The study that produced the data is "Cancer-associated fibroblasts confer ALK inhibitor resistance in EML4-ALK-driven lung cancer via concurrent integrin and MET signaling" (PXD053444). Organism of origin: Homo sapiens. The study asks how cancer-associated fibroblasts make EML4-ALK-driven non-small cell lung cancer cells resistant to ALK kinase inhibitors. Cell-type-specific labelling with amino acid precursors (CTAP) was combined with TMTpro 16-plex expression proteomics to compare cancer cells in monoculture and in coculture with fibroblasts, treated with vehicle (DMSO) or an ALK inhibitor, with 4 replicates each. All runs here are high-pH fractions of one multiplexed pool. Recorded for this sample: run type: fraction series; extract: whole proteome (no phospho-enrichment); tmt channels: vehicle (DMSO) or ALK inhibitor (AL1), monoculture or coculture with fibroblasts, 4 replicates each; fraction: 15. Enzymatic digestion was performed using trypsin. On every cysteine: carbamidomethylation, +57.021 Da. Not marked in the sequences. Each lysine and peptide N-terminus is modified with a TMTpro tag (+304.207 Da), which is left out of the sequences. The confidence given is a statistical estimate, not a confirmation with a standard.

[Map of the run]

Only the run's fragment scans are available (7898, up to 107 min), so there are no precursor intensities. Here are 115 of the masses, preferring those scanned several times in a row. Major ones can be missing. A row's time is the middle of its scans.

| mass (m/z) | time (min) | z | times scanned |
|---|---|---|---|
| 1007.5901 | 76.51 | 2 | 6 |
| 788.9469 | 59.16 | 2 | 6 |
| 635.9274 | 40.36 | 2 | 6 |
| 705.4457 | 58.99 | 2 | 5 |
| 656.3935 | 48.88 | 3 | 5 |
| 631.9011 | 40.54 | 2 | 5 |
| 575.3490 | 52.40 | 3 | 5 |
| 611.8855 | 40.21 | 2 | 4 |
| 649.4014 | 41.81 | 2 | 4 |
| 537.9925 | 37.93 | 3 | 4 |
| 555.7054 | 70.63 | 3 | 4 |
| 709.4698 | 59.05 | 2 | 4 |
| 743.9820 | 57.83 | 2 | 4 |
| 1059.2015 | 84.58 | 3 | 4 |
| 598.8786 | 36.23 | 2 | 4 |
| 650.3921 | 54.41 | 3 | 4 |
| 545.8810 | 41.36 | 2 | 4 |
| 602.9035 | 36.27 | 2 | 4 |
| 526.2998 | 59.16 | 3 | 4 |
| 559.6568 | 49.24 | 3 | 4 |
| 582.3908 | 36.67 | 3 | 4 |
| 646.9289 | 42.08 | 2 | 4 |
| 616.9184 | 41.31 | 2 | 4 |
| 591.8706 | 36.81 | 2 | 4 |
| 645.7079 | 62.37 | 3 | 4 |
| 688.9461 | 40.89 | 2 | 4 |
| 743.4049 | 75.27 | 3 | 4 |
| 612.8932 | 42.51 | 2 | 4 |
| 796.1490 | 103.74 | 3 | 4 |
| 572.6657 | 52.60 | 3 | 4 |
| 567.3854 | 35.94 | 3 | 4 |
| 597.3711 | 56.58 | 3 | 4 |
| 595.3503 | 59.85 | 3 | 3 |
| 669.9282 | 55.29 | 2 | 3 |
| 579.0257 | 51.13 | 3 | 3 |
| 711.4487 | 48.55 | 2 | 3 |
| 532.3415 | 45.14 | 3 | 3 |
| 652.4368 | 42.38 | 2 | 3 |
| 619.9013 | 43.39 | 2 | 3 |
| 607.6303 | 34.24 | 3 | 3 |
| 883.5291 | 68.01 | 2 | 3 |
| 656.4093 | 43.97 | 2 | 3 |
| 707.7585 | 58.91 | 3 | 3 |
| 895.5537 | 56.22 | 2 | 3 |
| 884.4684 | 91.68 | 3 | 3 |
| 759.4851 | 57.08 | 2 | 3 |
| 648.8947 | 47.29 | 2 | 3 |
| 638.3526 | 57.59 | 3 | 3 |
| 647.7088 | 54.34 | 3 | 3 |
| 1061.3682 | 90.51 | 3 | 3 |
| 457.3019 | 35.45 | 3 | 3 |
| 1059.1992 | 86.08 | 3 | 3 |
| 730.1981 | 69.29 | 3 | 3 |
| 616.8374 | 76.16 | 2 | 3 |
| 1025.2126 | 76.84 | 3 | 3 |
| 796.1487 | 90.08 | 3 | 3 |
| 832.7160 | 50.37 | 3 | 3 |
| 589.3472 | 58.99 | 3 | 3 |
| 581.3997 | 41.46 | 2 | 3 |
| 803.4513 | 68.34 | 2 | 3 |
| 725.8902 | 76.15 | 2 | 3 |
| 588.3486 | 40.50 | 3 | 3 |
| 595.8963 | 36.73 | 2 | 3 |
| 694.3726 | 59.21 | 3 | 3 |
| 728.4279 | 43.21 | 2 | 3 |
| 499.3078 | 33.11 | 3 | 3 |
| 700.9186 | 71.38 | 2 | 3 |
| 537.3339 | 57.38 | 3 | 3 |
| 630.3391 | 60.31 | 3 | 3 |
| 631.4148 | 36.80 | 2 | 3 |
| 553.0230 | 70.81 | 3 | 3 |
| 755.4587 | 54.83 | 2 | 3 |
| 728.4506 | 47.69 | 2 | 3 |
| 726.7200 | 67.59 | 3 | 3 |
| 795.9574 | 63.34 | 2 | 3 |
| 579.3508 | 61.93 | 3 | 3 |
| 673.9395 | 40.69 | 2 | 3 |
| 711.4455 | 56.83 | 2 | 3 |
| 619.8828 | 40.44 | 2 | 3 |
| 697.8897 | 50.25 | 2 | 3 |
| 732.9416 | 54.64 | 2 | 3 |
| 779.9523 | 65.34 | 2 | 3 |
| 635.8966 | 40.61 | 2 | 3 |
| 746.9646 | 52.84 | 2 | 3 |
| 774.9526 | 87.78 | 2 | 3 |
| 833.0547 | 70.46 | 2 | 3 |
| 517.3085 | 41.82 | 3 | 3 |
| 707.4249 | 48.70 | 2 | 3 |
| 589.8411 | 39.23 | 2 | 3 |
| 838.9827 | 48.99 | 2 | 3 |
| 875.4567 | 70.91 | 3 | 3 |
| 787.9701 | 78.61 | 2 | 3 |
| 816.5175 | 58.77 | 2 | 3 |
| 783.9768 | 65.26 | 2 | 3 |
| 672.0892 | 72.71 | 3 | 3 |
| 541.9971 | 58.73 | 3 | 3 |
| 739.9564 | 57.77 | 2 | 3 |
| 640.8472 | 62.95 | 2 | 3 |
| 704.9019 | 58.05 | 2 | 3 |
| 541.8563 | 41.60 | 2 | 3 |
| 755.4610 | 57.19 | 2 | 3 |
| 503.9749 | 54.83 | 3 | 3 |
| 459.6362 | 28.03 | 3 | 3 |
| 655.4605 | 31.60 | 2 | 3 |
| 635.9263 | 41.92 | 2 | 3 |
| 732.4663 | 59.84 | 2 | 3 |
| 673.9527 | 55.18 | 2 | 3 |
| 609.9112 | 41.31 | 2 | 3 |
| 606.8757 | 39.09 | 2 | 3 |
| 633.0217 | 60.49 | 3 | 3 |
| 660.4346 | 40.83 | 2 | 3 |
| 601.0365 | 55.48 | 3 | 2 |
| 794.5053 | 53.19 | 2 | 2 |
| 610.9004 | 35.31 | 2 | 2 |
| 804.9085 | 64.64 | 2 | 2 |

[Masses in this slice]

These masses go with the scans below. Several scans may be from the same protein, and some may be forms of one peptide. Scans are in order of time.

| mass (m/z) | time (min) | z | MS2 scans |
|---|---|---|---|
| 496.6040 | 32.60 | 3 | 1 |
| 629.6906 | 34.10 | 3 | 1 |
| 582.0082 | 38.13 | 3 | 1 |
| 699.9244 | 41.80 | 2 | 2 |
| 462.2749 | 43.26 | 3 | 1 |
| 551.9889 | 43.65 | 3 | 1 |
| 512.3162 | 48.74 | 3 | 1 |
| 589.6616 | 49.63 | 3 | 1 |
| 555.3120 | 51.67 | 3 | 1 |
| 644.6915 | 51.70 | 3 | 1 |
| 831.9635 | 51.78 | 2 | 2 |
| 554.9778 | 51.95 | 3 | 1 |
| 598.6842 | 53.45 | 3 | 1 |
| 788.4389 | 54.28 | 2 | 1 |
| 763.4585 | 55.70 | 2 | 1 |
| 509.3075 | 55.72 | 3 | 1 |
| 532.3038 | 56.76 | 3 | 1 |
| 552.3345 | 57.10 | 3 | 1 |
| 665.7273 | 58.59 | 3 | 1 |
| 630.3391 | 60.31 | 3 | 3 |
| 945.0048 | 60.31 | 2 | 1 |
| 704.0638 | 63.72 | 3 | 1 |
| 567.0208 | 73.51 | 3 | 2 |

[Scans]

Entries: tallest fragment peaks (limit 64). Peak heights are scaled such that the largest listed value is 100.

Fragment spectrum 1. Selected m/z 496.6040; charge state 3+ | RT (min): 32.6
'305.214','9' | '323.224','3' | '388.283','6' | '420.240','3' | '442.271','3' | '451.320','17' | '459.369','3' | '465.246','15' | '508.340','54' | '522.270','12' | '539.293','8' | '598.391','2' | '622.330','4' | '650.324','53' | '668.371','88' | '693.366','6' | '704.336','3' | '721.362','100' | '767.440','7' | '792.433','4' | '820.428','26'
Sequence: CGQAVCGK
Conf.: confident
Next best: none found
Protein: WD repeat and FYVE domain-containing protein 1 (WDFY1, Q8IWB7)
Annotated peaks: [(451.320, "y1 +K"), (508.340, "y2 +G"), (668.371, "y3 +C"), (767.440, "y4 +V"), (465.246, "b1 +C"), (522.270, "b2 +G"), (650.324, "b3 +Q"), (721.362, "b4 +A"), (820.428, "b5 +V"), (704.336, "b4-NH3"), (622.330, "a3"), (693.366, "a4"), (792.433, "a5"), (305.214, "cleaved tag")]

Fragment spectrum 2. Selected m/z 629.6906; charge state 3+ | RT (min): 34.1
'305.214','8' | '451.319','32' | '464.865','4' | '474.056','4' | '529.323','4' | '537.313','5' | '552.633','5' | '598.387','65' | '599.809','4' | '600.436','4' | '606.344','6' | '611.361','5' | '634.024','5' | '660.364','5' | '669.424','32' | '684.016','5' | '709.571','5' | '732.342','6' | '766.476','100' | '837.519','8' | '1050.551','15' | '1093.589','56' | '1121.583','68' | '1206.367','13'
Sequence: RSESQGTAPAFK
Conf.: probable
Next best: none found
Protein: Myosin light chain kinase, smooth muscle (MYLK, Q15746)
Annotated peaks: [(451.319, "y1 +K"), (598.387, "y2 +F"), (669.424, "y3 +A"), (766.476, "y4 +P"), (837.519, "y5 +A"), (1050.551, "b7"), (1121.583, "b8 +A"), (660.364, "b3-NH3"), (1093.589, "a8"), (305.214, "cleaved tag")]

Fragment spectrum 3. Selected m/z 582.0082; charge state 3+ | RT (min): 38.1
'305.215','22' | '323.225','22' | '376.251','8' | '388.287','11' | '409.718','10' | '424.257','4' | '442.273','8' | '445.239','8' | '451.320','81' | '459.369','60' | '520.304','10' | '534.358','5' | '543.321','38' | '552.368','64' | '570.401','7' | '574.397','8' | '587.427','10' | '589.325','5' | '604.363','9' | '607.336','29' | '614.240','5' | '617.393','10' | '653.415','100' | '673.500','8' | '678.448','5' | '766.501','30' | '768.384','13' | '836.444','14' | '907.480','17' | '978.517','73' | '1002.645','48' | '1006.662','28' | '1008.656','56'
Sequence: NTSQTAAITTK
Conf.: confident
Next best: none found
Protein: Serine/threonine-protein phosphatase 4 regulatory subunit 3A (PPP4R3A, Q6IN85)
Annotated peaks: [(451.320, "y1 +K"), (552.368, "y2 +T"), (653.415, "y3 +T"), (766.501, "y4 +I"), (520.304, "b2 +NT"), (607.336, "b3 +S"), (836.444, "b5 +QT"), (907.480, "b6 +A"), (978.517, "b7 +A"), (534.358, "y2-H2O"), (589.325, "b3-H2O"), (305.215, "cleaved tag")]

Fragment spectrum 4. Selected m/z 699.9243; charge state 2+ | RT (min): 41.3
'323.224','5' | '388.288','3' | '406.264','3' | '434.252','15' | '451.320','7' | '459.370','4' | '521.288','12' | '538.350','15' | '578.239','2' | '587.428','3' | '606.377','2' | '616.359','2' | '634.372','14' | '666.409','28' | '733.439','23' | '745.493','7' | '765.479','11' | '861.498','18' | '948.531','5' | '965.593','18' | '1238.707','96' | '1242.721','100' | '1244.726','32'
Sequence: ESLVQSK
Conf.: confident
Next best: none found
Protein: Protein FAM210B, mitochondrial (FAM210B, Q96KR6)
Annotated peaks: [(451.320, "y1 +K"), (538.350, "y2 +S"), (666.409, "y3 +Q"), (765.479, "y4 +V"), (965.593, "y6 +SL"), (434.252, "b1 +E"), (521.288, "b2 +S"), (634.372, "b3 +L"), (733.439, "b4 +V"), (861.498, "b5 +Q"), (948.531, "b6 +S"), (616.359, "b3-H2O"), (406.264, "a1"), (606.377, "a3")]

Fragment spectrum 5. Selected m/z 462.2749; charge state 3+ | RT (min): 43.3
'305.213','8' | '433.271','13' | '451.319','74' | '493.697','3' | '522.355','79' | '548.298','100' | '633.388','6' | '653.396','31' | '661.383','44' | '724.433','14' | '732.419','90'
Sequence: QDIAMAK
Conf.: confident
Next best: none found
Protein: Signal recognition particle receptor subunit beta (SRPRB, Q9Y5M8)
Annotated peaks: [(451.319, "y1 +K"), (522.355, "y2 +A"), (653.396, "y3 +M"), (724.433, "y4 +A"), (433.271, "b1 +Q"), (548.298, "b2 +D"), (661.383, "b3 +I"), (732.419, "b4 +A"), (633.388, "a3"), (305.213, "cleaved tag")]

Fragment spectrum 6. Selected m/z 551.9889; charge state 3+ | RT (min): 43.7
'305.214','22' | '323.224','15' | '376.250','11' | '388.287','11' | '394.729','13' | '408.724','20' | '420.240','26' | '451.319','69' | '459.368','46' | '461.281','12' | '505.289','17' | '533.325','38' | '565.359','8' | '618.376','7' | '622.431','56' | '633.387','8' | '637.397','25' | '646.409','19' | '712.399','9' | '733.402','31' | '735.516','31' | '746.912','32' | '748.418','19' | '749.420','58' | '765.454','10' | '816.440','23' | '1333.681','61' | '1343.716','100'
Sequence: AELDRQWK
Conf.: confident
Next best: none found
Protein: Protein Red (IK, Q13123)
Annotated peaks: [(451.319, "y1 +K"), (637.397, "y2 +W"), (765.454, "y3 +Q"), (461.281, "y4^2 +R"), (376.250, "b1 +A"), (505.289, "b2 +E"), (618.376, "b3 +L"), (733.402, "b4 +D"), (305.214, "cleaved tag")]

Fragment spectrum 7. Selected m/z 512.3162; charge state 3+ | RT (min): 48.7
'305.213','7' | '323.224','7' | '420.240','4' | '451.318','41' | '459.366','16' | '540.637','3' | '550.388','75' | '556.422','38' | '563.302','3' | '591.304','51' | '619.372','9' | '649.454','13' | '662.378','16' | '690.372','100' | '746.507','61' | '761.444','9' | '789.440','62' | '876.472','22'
Sequence: DNGVVPVVK
Conf.: probable
Next best: none found
Protein: Leucine--tRNA ligase, cytoplasmic (LARS1, Q9P2J5)
Annotated peaks: [(451.318, "y1 +K"), (550.388, "y2 +V"), (649.454, "y3 +V"), (746.507, "y4 +P"), (420.240, "b1 +D"), (591.304, "b3 +NG"), (690.372, "b4 +V"), (789.440, "b5 +V"), (662.378, "a4"), (761.444, "a5"), (305.213, "cleaved tag")]

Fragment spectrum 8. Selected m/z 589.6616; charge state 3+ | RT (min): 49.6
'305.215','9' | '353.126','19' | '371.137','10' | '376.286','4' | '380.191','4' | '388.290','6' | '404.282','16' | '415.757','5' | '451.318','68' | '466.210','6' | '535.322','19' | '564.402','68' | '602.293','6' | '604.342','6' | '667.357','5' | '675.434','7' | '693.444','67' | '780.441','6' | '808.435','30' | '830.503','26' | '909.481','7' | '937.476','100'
Sequence: VMCIEHEIK
Conf.: confident
Next best: none found
Protein: Signal transducer and activator of transcription 1-alpha/beta (STAT1, P42224)
Annotated peaks: [(451.318, "y1 +K"), (564.402, "y2 +I"), (693.444, "y3 +E"), (830.503, "y4 +H"), (415.757, "y4^2"), (404.282, "b1 +V"), (535.322, "b2 +M"), (808.435, "b4 +CI"), (937.476, "b5 +E"), (602.293, "b7^2 +HE"), (675.434, "y3-H2O"), (376.286, "a1"), (667.357, "a3"), (780.441, "a4"), (909.481, "a5"), (380.191, "int(IEH)"), (305.215, "cleaved tag")]

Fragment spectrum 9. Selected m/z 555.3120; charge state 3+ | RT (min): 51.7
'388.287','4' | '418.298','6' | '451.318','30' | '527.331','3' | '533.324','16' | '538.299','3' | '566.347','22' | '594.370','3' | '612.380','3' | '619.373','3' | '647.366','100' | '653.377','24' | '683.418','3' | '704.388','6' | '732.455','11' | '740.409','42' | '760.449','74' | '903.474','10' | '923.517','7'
Sequence: LDNIYSSDK isolated at M+1
Conf.: confident
Next best: none found
Protein: Apolipoprotein B-100 (APOB, P04114)
Annotated peaks: [(451.318, "y1 +K"), (566.347, "y2 +D"), (653.377, "y3 +S"), (740.409, "y4 +S"), (903.474, "y5 +Y"), (418.298, "b1 +L"), (533.324, "b2 +D"), (647.366, "b3 +N"), (760.449, "b4 +I"), (923.517, "b5 +Y"), (619.373, "a3"), (732.455, "a4")]

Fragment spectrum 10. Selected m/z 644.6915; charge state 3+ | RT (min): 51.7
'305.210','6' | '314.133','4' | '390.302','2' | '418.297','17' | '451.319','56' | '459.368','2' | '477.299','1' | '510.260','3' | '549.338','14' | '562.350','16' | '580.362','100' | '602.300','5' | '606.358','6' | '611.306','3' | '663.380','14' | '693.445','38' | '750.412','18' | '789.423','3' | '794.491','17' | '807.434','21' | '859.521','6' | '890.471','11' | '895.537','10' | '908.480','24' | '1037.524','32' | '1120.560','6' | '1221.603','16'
Sequence: IMGGSGTETTLEK
Conf.: confident
Next best: none found
Protein: Leucine zipper protein 1 (LUZP1, Q86V48)
Annotated peaks: [(451.319, "y1 +K"), (580.362, "y2 +E"), (693.445, "y3 +L"), (794.491, "y4 +T"), (895.537, "y5 +T"), (418.297, "b1 +I"), (549.338, "b2 +M"), (606.358, "b3 +G"), (663.380, "b4 +G"), (750.412, "b5 +S"), (807.434, "b6 +G"), (908.480, "b7 +T"), (1037.524, "b8 +E"), (562.350, "y2-H2O"), (789.423, "b6-H2O"), (890.471, "b7-H2O"), (1120.560, "b9-H2O"), (1221.603, "b10-H2O"), (390.302, "a1")]

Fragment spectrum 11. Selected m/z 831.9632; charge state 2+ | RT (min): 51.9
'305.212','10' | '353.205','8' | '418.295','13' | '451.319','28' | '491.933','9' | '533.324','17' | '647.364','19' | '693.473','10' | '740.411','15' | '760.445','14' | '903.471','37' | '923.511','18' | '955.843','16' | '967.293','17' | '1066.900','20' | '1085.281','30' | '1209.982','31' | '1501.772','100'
Sequence: LDNIYSSDK
Conf.: confident
Next best: none found
Protein: Apolipoprotein B-100 (APOB, P04114)
Annotated peaks: [(451.319, "y1 +K"), (740.411, "y4 +SSD"), (903.471, "y5 +Y"), (418.295, "b1 +L"), (533.324, "b2 +D"), (647.364, "b3 +N"), (760.445, "b4 +I"), (923.511, "b5 +Y"), (305.212, "cleaved tag")]

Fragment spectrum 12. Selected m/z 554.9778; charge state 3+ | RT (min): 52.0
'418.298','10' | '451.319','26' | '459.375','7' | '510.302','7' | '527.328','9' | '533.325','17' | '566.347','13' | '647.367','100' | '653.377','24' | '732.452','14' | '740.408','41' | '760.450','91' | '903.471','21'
Same neutral mass as scan 11, at another charge and at about the same time. Shared peaks include that scan's b1, b2, b3, b4, y1, y4 and y5.
Sequence: LDNIYSSDK
Conf.: confident
Next best: none found
Protein: Apolipoprotein B-100 (APOB, P04114)
Annotated peaks: [(451.319, "y1 +K"), (566.347, "y2 +D"), (653.377, "y3 +S"), (740.408, "y4 +S"), (903.471, "y5 +Y"), (418.298, "b1 +L"), (533.325, "b2 +D"), (647.367, "b3 +N"), (760.450, "b4 +I"), (732.452, "a4")]

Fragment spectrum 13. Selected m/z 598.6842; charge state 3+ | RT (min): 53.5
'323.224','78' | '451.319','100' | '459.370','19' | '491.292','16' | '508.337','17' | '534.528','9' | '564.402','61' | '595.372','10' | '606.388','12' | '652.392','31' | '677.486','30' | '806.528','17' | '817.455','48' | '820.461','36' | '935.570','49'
Sequence: WRPDEEILK
Conf.: confident
Next best: none found
Protein: RNA-binding protein RO60 (RO60, P10155)
Annotated peaks: [(451.319, "y1 +K"), (564.402, "y2 +L"), (677.486, "y3 +I"), (806.528, "y4 +E"), (935.570, "y5 +E"), (491.292, "b1 +W")]

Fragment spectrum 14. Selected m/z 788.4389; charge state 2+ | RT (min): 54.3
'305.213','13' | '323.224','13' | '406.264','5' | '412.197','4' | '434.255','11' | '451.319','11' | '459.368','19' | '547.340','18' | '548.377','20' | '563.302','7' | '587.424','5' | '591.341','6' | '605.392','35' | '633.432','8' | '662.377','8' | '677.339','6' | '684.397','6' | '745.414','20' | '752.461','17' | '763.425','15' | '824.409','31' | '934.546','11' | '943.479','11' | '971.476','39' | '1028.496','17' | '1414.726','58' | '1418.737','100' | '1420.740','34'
Sequence: EENFFGPK
Conf.: confident
Next best: none found
Protein: Insulin-like growth factor 2 mRNA-binding protein 1 (IGF2BP1, Q9NZI8)
Annotated peaks: [(451.319, "y1 +K"), (605.392, "y3 +GP"), (752.461, "y4 +F"), (434.255, "b1 +E"), (563.302, "b2 +E"), (677.339, "b3 +N"), (824.409, "b4 +F"), (971.476, "b5 +F"), (1028.496, "b6 +G"), (406.264, "a1"), (943.479, "a5"), (305.213, "cleaved tag")]

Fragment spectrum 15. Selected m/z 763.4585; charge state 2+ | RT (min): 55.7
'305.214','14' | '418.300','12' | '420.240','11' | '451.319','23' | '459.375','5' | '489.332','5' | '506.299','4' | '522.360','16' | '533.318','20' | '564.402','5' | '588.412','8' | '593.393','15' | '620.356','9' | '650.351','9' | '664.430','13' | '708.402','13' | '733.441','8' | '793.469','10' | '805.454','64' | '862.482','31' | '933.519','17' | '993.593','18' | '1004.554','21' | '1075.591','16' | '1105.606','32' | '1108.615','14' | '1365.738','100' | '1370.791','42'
Sequence: LDSLEAAAK
Conf.: confident
Next best: none found
Protein: Myosin light chain kinase, smooth muscle (MYLK, Q15746)
Annotated peaks: [(451.319, "y1 +K"), (522.360, "y2 +A"), (593.393, "y3 +A"), (664.430, "y4 +A"), (793.469, "y5 +E"), (993.593, "y7 +SL"), (1108.615, "y8 +D"), (418.300, "b1 +L"), (620.356, "b3 +DS"), (733.441, "b4 +L"), (862.482, "b5 +E"), (933.519, "b6 +A"), (1004.554, "b7 +A"), (1075.591, "b8 +A"), (305.214, "cleaved tag")]

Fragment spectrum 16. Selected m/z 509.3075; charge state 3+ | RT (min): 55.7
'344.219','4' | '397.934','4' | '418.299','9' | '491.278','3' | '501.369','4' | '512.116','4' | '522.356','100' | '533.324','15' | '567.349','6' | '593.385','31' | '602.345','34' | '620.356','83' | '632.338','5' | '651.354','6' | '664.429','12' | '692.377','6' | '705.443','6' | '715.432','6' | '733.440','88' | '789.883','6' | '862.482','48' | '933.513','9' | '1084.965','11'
Same neutral mass as scan 15, in a different charge state and at about the same time. The peaks in common include scan 15's b1, b3, b4, b5, b6, y2 and y4.
Sequence: LDSLEAAAK
Conf.: confident
Next best: none found
Protein: Myosin light chain kinase, smooth muscle (MYLK, Q15746)
Annotated peaks: [(522.356, "y2 +AK"), (664.429, "y4 +AA"), (418.299, "b1 +L"), (533.324, "b2 +D"), (620.356, "b3 +S"), (733.440, "b4 +L"), (862.482, "b5 +E"), (933.513, "b6 +A"), (602.345, "b3-H2O"), (715.432, "b4-H2O"), (705.443, "a4")]

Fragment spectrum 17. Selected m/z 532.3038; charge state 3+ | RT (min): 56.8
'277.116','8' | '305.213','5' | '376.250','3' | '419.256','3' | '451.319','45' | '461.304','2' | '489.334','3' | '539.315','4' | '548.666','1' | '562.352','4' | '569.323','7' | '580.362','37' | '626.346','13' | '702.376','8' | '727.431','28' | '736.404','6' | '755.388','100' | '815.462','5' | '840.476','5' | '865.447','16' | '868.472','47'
Sequence: TYGEIFEK
Conf.: confident
Next best: none found
Protein: NADH dehydrogenase [ubiquinone] 1 subunit C2 (NDUFC2, O95298)
Annotated peaks: [(451.319, "y1 +K"), (580.362, "y2 +E"), (727.431, "y3 +F"), (569.323, "b2 +TY"), (626.346, "b3 +G"), (755.388, "b4 +E"), (868.472, "b5 +I"), (562.352, "y2-H2O"), (840.476, "a5"), (277.116, "int(FE)"), (305.213, "cleaved tag")]

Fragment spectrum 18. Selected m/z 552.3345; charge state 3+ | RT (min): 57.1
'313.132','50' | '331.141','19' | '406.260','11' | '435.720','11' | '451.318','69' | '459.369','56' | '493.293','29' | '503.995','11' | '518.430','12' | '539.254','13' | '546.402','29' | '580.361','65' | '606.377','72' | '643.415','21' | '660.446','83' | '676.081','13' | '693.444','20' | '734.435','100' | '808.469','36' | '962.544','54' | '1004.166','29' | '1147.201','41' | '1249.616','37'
Sequence: TSIQIDLEK
Conf.: confident
Next best: none found
Protein: Inhibitor of nuclear factor kappa-B kinase subunit beta (IKBKB, O14920)
Annotated peaks: [(451.318, "y1 +K"), (580.361, "y2 +E"), (693.444, "y3 +L"), (808.469, "y4 +D"), (406.260, "b1 +T"), (493.293, "b2 +S"), (606.377, "b3 +I"), (734.435, "b4 +Q"), (962.544, "b6 +ID")]

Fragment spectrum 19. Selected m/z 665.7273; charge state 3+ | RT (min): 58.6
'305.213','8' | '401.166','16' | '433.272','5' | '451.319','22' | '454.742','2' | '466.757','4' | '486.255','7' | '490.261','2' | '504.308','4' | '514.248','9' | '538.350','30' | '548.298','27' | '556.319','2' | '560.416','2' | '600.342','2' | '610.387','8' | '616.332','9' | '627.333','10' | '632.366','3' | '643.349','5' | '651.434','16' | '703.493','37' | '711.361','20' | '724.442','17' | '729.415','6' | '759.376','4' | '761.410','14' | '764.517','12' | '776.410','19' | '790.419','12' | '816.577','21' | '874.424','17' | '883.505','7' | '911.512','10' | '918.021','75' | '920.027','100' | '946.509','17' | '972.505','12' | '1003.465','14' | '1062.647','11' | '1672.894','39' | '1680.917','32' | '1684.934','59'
Sequence: QDLDRGLELISK
Conf.: confident
Next best: none found
Protein: Mitochondrial import receptor subunit TOM70 (TOMM70, O94826)
Annotated peaks: [(451.319, "y1 +K"), (538.350, "y2 +S"), (651.434, "y3 +I"), (764.517, "y4 +L"), (610.387, "y8^2"), (724.442, "y10^2 +LD"), (433.272, "b1 +Q"), (548.298, "b2 +D"), (776.410, "b4 +LD"), (466.757, "b5^2 +R"), (616.332, "b8^2 +GLE"), (729.415, "b10^2 +LI"), (759.376, "b4-NH3"), (972.505, "b6-NH3"), (305.213, "cleaved tag")]

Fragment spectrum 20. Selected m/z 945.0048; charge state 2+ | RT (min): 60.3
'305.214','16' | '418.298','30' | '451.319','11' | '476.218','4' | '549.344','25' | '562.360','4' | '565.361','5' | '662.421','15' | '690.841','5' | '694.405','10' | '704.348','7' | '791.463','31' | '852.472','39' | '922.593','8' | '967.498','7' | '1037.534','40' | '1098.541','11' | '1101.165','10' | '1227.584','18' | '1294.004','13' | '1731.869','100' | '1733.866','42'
Sequence: LMIEMDGTENK
Conf.: confident
Next best: none found
Protein: Alpha-enolase (ENO1, P06733)
Annotated peaks: [(451.319, "y1 +K"), (565.361, "y2 +N"), (694.405, "y3 +E"), (852.472, "y5 +GT"), (967.498, "y6 +D"), (1098.541, "y7 +M"), (1227.584, "y8 +E"), (418.298, "b1 +L"), (549.344, "b2 +M"), (662.421, "b3 +I"), (791.463, "b4 +E"), (1037.534, "b6 +MD"), (305.214, "cleaved tag")]

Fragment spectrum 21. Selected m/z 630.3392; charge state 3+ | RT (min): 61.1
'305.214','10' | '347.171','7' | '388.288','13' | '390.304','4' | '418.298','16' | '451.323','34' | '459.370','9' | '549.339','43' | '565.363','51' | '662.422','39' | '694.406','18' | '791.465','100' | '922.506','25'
Same neutral mass as scan 20, in a different charge state. Recurring here: that scan's b1, b2, b3, b4, y1, y2 and y3.
Sequence: LMIEMDGTENK
Conf.: confident
Next best: none found
Protein: Alpha-enolase (ENO1, P06733)
Annotated peaks: [(451.323, "y1 +K"), (565.363, "y2 +N"), (694.406, "y3 +E"), (418.298, "b1 +L"), (549.339, "b2 +M"), (662.422, "b3 +I"), (791.465, "b4 +E"), (922.506, "b5 +M"), (390.304, "a1"), (305.214, "cleaved tag")]

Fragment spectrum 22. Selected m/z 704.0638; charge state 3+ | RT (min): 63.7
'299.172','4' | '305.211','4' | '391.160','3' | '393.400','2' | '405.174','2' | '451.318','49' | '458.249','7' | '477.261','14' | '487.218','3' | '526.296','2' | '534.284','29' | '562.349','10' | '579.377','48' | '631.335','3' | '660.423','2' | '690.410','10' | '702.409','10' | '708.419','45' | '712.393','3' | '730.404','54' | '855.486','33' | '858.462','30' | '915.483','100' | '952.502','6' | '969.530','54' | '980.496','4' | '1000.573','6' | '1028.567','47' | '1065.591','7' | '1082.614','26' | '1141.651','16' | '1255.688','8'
Sequence: GDGPVQGIINFEQK
Conf.: confident
Next best: none found
Protein: Superoxide dismutase [Cu-Zn] (SOD1, P00441)
Annotated peaks: [(451.318, "y1 +K"), (579.377, "y2 +Q"), (708.419, "y3 +E"), (855.486, "y4 +F"), (969.530, "y5 +N"), (1082.614, "y6 +I"), (477.261, "b2 +GD"), (534.284, "b3 +G"), (631.335, "b4 +P"), (730.404, "b5 +V"), (858.462, "b6 +Q"), (915.483, "b7 +G"), (1028.567, "b8 +I"), (1141.651, "b9 +I"), (1255.688, "b10 +N"), (562.349, "y2-NH3"), (690.410, "y3-H2O"), (952.502, "y5-NH3"), (1065.591, "y6-NH3"), (712.393, "b5-H2O"), (702.409, "a5"), (1000.573, "a8"), (299.172, "int(QGI)"), (391.160, "int(NFE)"), (405.174, "int(FEQ)"), (305.211, "cleaved tag")]

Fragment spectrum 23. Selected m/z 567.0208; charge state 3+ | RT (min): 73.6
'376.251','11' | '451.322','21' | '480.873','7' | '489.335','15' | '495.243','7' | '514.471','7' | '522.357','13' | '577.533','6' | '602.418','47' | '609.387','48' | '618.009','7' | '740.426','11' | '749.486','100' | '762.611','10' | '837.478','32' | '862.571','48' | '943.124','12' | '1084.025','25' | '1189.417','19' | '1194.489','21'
Sequence: AILFLPMSAK
Conf.: confident
Next best: none found
Protein: Fibroblast growth factor 2 (FGF2, P09038)
Annotated peaks: [(451.322, "y1 +K"), (522.357, "y2 +A"), (609.387, "y3 +S"), (740.426, "y4 +M"), (837.478, "y5 +P"), (376.251, "b1 +A"), (489.335, "b2 +I"), (602.418, "b3 +L"), (749.486, "b4 +F"), (862.571, "b5 +L")]

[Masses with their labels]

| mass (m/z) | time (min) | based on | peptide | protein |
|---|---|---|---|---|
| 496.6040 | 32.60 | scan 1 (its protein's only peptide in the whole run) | CGQAVCGK | WDFY1 (rests on one peptide) |
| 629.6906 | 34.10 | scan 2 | RSESQGTAPAFK | MYLK |
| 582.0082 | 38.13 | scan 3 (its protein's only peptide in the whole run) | NTSQTAAITTK | PPP4R3A (rests on one peptide) |
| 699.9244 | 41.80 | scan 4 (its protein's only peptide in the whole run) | ESLVQSK | FAM210B (rests on one peptide) |
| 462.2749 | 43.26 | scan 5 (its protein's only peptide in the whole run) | QDIAMAK | SRPRB (rests on one peptide) |
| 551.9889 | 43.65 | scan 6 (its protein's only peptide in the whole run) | AELDRQWK | IK (rests on one peptide) |
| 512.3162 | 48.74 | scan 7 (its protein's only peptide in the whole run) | DNGVVPVVK | LARS1 (rests on one peptide) |
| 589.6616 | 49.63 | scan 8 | VMCIEHEIK | STAT1 |
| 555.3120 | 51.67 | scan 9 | LDNIYSSDK isolated at M+1 | APOB |
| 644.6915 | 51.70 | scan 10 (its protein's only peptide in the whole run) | IMGGSGTETTLEK | LUZP1 (rests on one peptide) |
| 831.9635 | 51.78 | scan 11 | LDNIYSSDK | APOB |
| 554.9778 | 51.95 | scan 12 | LDNIYSSDK | APOB |
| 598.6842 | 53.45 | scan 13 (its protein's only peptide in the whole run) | WRPDEEILK | RO60 (rests on one peptide) |
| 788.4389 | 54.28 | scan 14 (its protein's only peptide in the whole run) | EENFFGPK | IGF2BP1 (rests on one peptide) |
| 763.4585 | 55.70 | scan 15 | LDSLEAAAK | MYLK |
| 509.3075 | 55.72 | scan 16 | LDSLEAAAK | MYLK |
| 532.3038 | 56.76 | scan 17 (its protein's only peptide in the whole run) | TYGEIFEK | NDUFC2 (rests on one peptide) |
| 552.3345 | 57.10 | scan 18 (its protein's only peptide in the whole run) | TSIQIDLEK | IKBKB (rests on one peptide) |
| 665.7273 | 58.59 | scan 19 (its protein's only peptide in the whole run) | QDLDRGLELISK | TOMM70 (rests on one peptide) |
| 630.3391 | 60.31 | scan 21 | LMIEMDGTENK | ENO1 |
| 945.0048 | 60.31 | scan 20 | LMIEMDGTENK | ENO1 |
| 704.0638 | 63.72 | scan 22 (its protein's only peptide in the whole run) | GDGPVQGIINFEQK | SOD1 (rests on one peptide) |
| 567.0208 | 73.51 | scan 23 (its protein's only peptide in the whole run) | AILFLPMSAK | FGF2 (rests on one peptide) |

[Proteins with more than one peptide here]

- Scans 2, 15 and 16: 2 peptides of Myosin light chain kinase, smooth muscle (MYLK, Q15746). These scans cover residues 285-293 and 1090-1101 of its 1914 residues.